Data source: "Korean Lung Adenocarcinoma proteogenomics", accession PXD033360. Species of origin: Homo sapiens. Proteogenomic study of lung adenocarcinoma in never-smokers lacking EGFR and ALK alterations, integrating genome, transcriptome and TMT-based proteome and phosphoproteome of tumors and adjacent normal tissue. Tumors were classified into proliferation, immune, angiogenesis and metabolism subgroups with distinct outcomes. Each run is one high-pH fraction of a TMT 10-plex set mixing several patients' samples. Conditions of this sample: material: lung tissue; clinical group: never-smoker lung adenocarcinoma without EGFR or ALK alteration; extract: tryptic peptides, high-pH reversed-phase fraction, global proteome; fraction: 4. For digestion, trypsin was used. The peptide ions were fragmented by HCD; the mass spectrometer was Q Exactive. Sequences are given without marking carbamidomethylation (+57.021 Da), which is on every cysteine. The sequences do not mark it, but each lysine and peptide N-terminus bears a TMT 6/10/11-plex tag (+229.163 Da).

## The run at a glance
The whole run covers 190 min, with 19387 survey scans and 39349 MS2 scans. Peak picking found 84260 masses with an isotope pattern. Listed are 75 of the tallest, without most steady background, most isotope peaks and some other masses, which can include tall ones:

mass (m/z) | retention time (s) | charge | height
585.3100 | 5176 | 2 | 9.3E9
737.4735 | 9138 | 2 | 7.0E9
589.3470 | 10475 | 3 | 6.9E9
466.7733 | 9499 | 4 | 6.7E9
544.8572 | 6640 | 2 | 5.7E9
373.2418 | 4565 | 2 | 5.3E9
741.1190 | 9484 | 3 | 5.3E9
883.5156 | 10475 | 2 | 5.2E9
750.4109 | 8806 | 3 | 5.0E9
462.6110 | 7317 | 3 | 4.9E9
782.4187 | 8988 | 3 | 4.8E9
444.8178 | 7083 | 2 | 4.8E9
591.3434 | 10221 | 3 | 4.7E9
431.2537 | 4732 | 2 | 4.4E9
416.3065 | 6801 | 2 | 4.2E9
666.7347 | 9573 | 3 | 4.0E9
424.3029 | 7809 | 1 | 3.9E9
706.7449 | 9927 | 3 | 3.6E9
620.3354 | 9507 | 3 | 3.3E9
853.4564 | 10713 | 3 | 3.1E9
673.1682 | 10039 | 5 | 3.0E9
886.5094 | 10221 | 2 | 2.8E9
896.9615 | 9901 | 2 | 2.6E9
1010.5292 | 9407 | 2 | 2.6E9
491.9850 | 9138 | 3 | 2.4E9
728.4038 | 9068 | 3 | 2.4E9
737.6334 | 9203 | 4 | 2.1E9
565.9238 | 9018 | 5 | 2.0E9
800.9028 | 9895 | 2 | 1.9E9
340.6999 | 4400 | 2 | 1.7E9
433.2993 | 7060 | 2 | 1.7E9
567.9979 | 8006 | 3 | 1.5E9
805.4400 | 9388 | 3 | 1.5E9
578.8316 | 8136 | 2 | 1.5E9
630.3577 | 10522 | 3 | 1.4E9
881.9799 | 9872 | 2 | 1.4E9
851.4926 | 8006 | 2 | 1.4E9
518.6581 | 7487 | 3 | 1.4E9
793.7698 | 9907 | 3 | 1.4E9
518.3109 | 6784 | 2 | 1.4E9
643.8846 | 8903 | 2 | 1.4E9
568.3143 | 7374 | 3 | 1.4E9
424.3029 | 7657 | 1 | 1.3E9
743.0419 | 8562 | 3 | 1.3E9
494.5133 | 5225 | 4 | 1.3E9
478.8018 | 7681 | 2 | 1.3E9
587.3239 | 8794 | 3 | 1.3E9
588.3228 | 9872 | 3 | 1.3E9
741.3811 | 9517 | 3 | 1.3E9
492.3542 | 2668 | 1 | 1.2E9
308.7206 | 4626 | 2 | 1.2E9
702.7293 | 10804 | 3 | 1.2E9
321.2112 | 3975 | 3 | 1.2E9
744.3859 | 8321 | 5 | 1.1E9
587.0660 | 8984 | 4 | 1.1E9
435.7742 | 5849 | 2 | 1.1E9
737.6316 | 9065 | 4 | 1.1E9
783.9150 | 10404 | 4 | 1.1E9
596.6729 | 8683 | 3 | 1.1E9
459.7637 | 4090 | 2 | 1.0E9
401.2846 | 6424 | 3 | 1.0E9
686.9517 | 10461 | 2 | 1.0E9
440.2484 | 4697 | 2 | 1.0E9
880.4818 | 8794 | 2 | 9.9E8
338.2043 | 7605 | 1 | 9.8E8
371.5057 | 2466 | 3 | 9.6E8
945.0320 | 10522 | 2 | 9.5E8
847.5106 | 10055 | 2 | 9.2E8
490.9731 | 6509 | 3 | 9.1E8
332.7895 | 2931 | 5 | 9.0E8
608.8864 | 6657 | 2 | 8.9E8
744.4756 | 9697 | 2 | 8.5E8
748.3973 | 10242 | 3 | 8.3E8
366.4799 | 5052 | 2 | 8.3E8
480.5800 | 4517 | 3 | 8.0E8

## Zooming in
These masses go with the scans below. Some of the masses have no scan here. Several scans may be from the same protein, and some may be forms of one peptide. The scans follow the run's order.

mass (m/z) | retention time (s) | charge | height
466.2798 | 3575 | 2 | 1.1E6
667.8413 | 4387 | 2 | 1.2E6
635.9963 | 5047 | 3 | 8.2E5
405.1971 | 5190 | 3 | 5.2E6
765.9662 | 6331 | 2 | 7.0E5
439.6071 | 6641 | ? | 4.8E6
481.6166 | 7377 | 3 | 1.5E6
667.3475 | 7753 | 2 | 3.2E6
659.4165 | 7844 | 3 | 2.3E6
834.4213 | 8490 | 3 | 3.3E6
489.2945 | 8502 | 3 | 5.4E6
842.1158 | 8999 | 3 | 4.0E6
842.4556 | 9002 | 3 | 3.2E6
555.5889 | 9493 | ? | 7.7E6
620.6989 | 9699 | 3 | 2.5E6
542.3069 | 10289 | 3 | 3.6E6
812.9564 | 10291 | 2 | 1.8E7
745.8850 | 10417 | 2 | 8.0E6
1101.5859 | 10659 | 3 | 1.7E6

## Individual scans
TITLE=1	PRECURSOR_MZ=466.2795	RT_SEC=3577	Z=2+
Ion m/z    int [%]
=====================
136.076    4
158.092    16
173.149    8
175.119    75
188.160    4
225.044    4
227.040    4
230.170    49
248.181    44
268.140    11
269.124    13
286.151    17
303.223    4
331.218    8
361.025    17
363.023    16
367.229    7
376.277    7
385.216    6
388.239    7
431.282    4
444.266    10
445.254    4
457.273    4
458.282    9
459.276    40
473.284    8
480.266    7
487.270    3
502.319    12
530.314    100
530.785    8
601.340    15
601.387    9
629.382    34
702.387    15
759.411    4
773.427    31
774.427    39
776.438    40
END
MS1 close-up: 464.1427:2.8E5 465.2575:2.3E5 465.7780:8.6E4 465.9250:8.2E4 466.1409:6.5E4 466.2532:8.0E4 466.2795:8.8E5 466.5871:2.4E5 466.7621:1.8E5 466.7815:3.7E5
Match: TGAAVQR
Reliability: 99%
Runners-up: n/a
Peak identities:
- b4, 530.314
- y1, 175.119
- tag ion, 230.170
- b3, 459.276
- b5, 629.382
- y2-NH3, 286.151
- y1-NH3, 158.092
- y6, 601.340
- a4, 502.319
- a5, 601.387
- b1, 331.218
- y4, 473.284
- b2, 388.239
- y3-NH3, 385.216
- a3, 431.282
- a1, 303.223
- precursor-H2O++, 457.273

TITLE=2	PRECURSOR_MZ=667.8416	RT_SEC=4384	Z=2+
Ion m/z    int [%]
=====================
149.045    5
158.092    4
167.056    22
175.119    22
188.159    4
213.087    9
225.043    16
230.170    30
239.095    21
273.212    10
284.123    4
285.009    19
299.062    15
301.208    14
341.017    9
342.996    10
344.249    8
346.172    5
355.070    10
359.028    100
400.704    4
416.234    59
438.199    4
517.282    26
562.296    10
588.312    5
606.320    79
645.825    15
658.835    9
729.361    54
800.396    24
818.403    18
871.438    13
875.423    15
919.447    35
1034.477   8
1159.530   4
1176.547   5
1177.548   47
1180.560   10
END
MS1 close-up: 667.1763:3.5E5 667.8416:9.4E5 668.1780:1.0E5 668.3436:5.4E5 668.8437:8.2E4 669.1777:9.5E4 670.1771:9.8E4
Match: ADTPDAATTSR
Reliability: 99%
Runners-up: n/a
Peak identities:
- y6, 606.320
- b2, 416.234
- b5, 729.361
- y9, 919.447
- tag ion, 230.170
- b3, 517.282
- b6, 800.396
- y1, 175.119
- y8, 818.403
- b1, 301.208
- b7, 871.438
- a1, 273.212
- precursor-H2O++, 658.835
- int(PD), 213.087
- y10, 1034.477
- y6-H2O, 588.312
- y3-NH3, 346.172
- int(PDA), 284.123
- y1-NH3, 158.092

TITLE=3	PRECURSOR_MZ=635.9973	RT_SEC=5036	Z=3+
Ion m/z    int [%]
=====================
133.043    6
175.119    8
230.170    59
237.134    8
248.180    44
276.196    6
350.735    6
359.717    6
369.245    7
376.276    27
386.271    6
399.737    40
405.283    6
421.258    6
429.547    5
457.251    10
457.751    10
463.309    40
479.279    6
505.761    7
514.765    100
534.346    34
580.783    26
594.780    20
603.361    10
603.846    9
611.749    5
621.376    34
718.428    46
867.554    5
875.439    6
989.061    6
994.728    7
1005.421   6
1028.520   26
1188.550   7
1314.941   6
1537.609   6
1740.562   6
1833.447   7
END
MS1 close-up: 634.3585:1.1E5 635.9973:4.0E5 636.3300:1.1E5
Match: RPISDDDCPSASK
Reliability: 99%
Runners-up: n/a
Peak identities:
- b7++, 514.765
- tag ion, 230.170
- y5, 718.428
- b5++, 399.737
- y2, 463.309
- y3, 534.346
- y4, 621.376
- y1, 376.276
- b7, 1028.520
- b8++, 594.780
- b6++ isotope, 457.751
- y4-H2O, 603.361
- b6++, 457.251
- b8, 1188.550
- b7-H2O++, 505.761
- imm C(cam), 133.043
- y5++, 359.717
- b1, 386.271

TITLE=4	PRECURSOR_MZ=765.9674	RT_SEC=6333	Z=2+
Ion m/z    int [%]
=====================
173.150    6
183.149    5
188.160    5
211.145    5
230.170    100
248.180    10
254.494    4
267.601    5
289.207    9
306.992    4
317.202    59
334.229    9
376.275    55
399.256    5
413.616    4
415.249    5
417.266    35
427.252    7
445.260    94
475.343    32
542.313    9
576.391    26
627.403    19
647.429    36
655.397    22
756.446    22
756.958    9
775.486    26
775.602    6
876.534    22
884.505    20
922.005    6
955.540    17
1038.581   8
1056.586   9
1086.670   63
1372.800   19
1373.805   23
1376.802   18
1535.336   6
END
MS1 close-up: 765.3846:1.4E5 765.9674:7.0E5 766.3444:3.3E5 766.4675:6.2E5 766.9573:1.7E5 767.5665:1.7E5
Match: SQPLTQATVK
Reliability: 99%
Runners-up: n/a
Peak identities:
- tag ion, 230.170
- b2, 445.260
- y8, 1086.670
- b1, 317.202
- y1, 376.275
- y4, 647.429
- a2, 417.266
- y2, 475.343
- y5, 775.486
- y3, 576.391
- b5, 756.446
- y6, 876.534
- b4, 655.397
- b6, 884.505
- a4, 627.403
- b7, 955.540
- precursor-H2O++, 756.958
- b3, 542.313
- a1, 289.207
- b8, 1056.586
- b8-H2O, 1038.581
- b2-H2O, 427.252
- int(PL), 211.145
- int(PL-CO), 183.149

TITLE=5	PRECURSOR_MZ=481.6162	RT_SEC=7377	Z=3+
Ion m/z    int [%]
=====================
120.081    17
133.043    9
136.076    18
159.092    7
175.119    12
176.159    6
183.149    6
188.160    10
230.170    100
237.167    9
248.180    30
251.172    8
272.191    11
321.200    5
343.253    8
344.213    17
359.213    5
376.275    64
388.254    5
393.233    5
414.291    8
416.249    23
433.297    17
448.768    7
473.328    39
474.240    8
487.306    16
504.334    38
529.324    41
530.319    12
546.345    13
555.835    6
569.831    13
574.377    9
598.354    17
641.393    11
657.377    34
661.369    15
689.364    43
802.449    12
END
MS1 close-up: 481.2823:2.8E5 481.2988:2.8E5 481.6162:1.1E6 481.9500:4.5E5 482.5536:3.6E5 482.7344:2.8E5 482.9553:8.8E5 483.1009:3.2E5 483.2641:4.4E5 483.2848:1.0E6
Match: WLCLHQK
Reliability: 99%
Runners-up: n/a
Peak identities:
- tag ion, 230.170
- y1, 376.275
- b3, 689.364
- y2, 504.334
- b1, 416.249
- y2-NH3, 487.306
- a3, 661.369
- b4, 802.449
- y3, 641.393
- imm C(cam), 133.043
- imm W, 159.092
- a1, 388.254
- y3++, 321.200

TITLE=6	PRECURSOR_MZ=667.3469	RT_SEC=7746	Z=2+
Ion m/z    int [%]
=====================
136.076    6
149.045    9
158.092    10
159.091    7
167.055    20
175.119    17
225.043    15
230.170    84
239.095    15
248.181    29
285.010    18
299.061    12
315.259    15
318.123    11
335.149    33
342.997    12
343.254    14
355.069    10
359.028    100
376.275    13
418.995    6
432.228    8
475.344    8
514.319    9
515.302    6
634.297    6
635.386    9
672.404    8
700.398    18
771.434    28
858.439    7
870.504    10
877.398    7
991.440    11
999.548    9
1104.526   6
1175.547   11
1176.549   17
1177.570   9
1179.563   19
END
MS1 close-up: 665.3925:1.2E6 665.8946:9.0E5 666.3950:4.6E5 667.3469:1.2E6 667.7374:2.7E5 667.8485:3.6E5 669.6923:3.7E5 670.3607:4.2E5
Match: INGWAVECR
Reliability: 99%
Runners-up: n/a
Peak identities:
- tag ion, 230.170
- y2, 335.149
- b5, 771.434
- b4, 700.398
- y1, 175.119
- a1, 315.259
- b1, 343.254
- y8, 991.440
- y2-NH3, 318.123
- b6, 870.504
- y1-NH3, 158.092
- b3, 514.319
- b7, 999.548
- a4, 672.404
- y7, 877.398
- imm W, 159.091
- y5, 634.297

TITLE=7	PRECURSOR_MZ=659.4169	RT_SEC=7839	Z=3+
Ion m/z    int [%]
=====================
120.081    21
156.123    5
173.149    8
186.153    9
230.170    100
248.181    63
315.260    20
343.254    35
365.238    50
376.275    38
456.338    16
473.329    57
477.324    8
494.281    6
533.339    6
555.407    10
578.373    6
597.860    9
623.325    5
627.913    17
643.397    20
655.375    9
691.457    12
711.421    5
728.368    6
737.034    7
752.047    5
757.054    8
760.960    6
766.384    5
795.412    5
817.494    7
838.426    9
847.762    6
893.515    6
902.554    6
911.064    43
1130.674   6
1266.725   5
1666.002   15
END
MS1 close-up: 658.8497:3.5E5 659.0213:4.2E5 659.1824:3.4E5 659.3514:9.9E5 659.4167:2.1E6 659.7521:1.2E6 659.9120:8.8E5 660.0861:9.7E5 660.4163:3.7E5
Match: LLVGNKSDLTTK
Reliability: 99%
Runners-up: n/a
Peak identities:
- tag ion, 230.170
- y1, 376.275
- b1, 343.254
- a1, 315.260
- b8++, 643.397
- b2, 456.338
- y4, 691.457
- b3, 555.407
- y2, 477.324
- y11++, 817.494
- y10++, 760.960
- y3, 578.373
- y6, 893.515
- y9++, 711.421

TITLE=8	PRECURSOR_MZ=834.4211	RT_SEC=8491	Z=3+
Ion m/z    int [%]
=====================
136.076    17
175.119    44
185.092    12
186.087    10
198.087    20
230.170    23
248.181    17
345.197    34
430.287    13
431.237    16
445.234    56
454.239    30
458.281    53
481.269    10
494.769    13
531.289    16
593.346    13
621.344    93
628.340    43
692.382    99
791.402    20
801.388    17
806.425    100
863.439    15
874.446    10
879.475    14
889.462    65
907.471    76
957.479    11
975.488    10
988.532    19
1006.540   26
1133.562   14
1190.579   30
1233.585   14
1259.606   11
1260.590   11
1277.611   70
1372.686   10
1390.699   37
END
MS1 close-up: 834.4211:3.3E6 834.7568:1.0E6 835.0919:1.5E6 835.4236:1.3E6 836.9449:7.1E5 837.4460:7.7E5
Match: unassigned

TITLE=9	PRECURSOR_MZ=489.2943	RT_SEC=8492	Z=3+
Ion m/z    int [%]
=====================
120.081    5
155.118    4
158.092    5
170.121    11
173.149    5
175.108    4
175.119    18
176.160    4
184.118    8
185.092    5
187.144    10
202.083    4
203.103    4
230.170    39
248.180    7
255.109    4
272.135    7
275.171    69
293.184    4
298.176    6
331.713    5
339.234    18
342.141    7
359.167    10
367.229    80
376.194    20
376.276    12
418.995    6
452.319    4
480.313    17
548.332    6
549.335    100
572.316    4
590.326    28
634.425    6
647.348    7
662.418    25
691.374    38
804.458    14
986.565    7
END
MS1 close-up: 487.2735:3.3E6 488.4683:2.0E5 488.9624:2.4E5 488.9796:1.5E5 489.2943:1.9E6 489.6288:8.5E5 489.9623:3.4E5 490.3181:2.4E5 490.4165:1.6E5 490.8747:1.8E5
Match: HLS[Dehydrated]LLTTLSNR
Reliability: 90%
Runners-up: n/a
Peak identities:
- b3, 549.335
- b1, 367.229
- b3++, 275.171
- tag ion, 230.170
- y6, 691.374
- y5, 590.326
- b4, 662.418
- y3, 376.194
- a1, 339.234
- y1, 175.119
- b2, 480.313
- y7, 804.458
- y3-NH3, 359.167
- b1++, 184.118
- y9, 986.565
- y2-NH3, 272.135
- a4, 634.425
- y1-NH3, 158.092
- int(TT-H2O), 185.092
- b4++, 331.713
- int(TT), 203.103
- int(SN), 202.083
- y5-H2O, 572.316
- a2, 452.319
- int(TT-CO), 175.108

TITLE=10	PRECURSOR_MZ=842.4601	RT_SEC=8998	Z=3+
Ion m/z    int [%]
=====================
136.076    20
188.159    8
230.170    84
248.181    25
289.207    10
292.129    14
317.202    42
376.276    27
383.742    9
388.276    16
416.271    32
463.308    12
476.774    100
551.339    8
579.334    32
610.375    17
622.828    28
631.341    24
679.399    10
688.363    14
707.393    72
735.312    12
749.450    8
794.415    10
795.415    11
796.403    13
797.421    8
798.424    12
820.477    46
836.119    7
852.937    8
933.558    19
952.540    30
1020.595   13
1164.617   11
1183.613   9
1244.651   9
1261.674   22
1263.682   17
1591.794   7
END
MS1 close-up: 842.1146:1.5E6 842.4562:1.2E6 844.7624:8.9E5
Match: SVYQLLSENPPDGERFSK isolated at M+1
Reliability: 90%
Runners-up: n/a
Peak identities:
- y6++, 476.774
- tag ion, 230.170
- b4, 707.393
- b5, 820.477
- b1, 317.202
- b3, 579.334
- b2, 416.271
- y6, 952.540
- y9-NH3++, 622.828
- y1, 376.276
- y9++, 631.341
- y9, 1261.674
- imm Y, 136.076
- b6, 933.558
- b9, 1263.682
- y3, 610.375
- a2, 388.276
- y10++, 688.363
- int(YQ), 292.129
- y12++, 796.403
- b7, 1020.595
- y2, 463.308
- y8, 1164.617
- a1, 289.207
- a4, 679.399
- y4++, 383.742
- y9-NH3, 1244.651
- y13++, 852.937
- y4-NH3, 749.450
- a3, 551.339
- precursor-H2O+++, 836.119
- y12, 1591.794

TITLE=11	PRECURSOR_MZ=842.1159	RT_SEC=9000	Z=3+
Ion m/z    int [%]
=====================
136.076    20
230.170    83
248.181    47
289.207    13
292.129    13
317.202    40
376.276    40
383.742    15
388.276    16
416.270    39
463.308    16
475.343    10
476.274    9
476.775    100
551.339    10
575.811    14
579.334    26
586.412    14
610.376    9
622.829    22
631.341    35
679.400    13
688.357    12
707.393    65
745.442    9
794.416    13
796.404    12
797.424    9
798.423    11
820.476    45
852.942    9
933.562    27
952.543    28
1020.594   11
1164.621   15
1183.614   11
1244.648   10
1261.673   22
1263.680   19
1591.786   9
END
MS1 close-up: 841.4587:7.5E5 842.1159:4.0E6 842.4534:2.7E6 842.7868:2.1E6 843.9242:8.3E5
Match: SVYQLLSENPPDGERFSK
Reliability: 99%
Runners-up: n/a
Peak identities:
- y6++, 476.775
- tag ion, 230.170
- b4, 707.393
- b5, 820.476
- b1, 317.202
- y1, 376.276
- b2, 416.270
- y9++, 631.341
- y6, 952.543
- b6, 933.562
- b3, 579.334
- y9, 1261.673
- y9-NH3++, 622.829
- imm Y, 136.076
- b9, 1263.680
- a2, 388.276
- y2, 463.308
- y8, 1164.621
- y4++, 383.742
- a1, 289.207
- a4, 679.400
- int(YQ), 292.129
- y12++, 796.404
- y10++, 688.357
- b7, 1020.594
- a3, 551.339
- y9-NH3, 1244.648
- y13++, 852.942
- y3, 610.376
- y12, 1591.786

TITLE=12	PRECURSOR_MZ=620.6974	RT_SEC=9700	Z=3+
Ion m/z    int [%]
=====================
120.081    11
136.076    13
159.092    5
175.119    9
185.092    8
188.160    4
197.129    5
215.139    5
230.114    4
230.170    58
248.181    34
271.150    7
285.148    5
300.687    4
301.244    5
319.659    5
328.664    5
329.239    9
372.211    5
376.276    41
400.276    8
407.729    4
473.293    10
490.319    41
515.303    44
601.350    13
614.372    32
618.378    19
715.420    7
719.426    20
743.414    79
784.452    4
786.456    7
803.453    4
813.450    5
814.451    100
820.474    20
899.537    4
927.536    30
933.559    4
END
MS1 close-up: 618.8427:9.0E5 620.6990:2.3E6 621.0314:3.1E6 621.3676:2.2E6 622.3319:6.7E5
Match: VADVEALLTTQNK
Reliability: 99%
Runners-up: n/a
Peak identities:
- b6, 814.451
- b5, 743.414
- tag ion, 230.170
- b3, 515.303
- y1, 376.276
- y2, 490.319
- b4, 614.372
- b7, 927.536
- y4, 719.426
- y5, 820.474
- y3, 618.378
- y3-NH3, 601.350
- y2-NH3, 473.293
- b1, 329.239
- b2, 400.276
- a5, 715.420
- a6, 786.456
- int(LT-H2O), 197.129
- a1, 301.244
- int(LT), 215.139
- int(TQ), 230.114
- y6, 933.559
- a7, 899.537
- y5-NH3, 803.453

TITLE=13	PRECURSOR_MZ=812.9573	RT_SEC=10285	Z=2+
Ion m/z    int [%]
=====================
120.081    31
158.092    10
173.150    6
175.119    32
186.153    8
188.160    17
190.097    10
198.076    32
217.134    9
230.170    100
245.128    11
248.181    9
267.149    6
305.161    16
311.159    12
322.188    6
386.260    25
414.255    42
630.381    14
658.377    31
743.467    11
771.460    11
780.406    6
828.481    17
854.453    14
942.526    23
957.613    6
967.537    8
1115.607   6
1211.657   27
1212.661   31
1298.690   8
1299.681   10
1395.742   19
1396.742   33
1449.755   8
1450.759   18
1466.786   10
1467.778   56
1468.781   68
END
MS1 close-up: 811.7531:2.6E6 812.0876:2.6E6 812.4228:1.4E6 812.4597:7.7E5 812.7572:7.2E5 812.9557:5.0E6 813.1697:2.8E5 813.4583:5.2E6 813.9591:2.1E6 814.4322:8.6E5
Match: PSPFIGNLTFFR
Reliability: 99%
Runners-up: n/a
Peak identities:
- tag ion, 230.170
- b2, 414.255
- y1, 175.119
- imm F, 120.081
- y10 isotope, 1212.661
- b4, 658.377
- y10, 1211.657
- a2, 386.260
- b7, 942.526
- b6, 828.481
- y2-NH3, 305.161
- y7, 854.453
- a4, 630.381
- b5, 771.460
- a5, 743.467
- y1-NH3, 158.092
- y11, 1298.690
- y8, 967.537
- y6-NH3, 780.406
- y2, 322.188

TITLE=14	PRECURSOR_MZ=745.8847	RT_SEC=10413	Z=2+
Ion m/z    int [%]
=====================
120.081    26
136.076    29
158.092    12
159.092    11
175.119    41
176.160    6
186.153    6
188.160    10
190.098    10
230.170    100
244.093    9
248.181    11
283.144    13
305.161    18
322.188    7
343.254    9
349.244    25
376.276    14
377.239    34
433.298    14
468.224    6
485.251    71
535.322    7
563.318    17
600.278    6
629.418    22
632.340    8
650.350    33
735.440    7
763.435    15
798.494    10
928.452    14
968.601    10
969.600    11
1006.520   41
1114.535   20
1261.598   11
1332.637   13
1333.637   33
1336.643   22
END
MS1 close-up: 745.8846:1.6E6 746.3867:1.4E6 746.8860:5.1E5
Match: FWSLQDYFR
Reliability: 99%
Runners-up: n/a
Peak identities:
- tag ion, 230.170
- y3, 485.251
- b6, 1006.520
- y1, 175.119
- b1, 377.239
- b3, 650.350
- imm Y, 136.076
- imm F, 120.081
- a1, 349.244
- y8, 1114.535
- y2-NH3, 305.161
- b2, 563.318
- b4, 763.435
- y7, 928.452
- y1-NH3, 158.092
- imm W, 159.092
- int(QD), 244.093
- b3-H2O, 632.340
- y2, 322.188
- a2, 535.322
- a4, 735.440
- y3-NH3, 468.224
- y4, 600.278

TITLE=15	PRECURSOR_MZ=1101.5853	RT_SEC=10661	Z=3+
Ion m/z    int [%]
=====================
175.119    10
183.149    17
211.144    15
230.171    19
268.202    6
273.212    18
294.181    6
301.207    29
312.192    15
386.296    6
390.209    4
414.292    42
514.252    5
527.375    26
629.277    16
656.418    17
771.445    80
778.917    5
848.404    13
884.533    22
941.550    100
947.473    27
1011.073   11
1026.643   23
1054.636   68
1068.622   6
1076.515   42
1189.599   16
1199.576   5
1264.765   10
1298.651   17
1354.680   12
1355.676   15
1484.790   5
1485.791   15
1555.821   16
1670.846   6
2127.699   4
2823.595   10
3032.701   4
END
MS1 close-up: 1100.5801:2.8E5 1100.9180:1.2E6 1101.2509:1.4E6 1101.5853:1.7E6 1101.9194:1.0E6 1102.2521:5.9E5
Match: AILEDLGLPLTSDDALM[Oxidation]VLEVCQAVSQR isolated at M+1
Reliability: 90%
Runners-up: n/a
Peak identities:
- b7, 941.550
- b5, 771.445
- b8, 1054.636
- y9, 1076.515
- b2, 414.292
- b1, 301.207
- y8, 947.473
- b3, 527.375
- a8, 1026.643
- b6, 884.533
- tag ion, 230.171
- a1, 273.212
- int(LP-CO), 183.149
- b4, 656.418
- y10, 1189.599
- int(PLTSDD), 629.277
- y14-CH4SO, 1555.821
- int(PLT), 312.192
- int(LP), 211.144
- y13-CH4SO isotope, 1485.791
- y7, 848.404
- b10, 1264.765
- y1, 175.119
- a2, 386.296
- y15-CH4SO, 1670.846
- int(PLT-H2O), 294.181
- y13-CH4SO, 1484.790
- int(PLTSD), 514.252
- y3, 390.209

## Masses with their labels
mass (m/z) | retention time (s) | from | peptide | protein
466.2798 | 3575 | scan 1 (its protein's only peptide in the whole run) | TGAAVQR | PAPLN (rests on one peptide)
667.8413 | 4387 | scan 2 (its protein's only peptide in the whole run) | ADTPDAATTSR | YIPF2 (rests on one peptide)
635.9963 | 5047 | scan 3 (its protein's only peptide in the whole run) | RPISDDDCPSASK | UHRF2 (rests on one peptide)
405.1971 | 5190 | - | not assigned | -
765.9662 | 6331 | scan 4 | SQPLTQATVK | RPN2
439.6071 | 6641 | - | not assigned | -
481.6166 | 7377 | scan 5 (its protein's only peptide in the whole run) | WLCLHQK | PRORP (rests on one peptide)
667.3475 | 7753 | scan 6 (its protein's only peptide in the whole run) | INGWAVECR | PCCA (rests on one peptide)
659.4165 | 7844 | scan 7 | LLVGNKSDLTTK | RAB1B (or a close relative)
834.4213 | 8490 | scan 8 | not assigned | -
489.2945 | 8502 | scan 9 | HLS[Dehydrated]LLTTLSNR | GC
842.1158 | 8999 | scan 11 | SVYQLLSENPPDGERFSK | THOC1
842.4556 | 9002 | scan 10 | SVYQLLSENPPDGERFSK isolated at M+1 | THOC1
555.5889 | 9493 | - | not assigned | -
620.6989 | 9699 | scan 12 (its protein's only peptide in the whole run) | VADVEALLTTQNK | NDST2 (rests on one peptide)
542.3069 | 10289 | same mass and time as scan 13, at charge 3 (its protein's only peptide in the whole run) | PSPFIGNLTFFR | TBXAS1 (rests on one peptide)
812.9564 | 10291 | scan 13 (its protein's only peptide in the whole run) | PSPFIGNLTFFR | TBXAS1 (rests on one peptide)
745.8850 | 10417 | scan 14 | FWSLQDYFR | THOC1
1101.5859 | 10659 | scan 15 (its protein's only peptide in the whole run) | AILEDLGLPLTSDDALM[Oxidation]VLEVCQAVSQR isolated at M+1 | HK3 (rests on one peptide)

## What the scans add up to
- Scans 10, 11 and 14: 2 peptides of THO complex subunit 1 (THOC1, Q96FV9). These scans cover residues 238-246 and 359-376 of its 657 residues.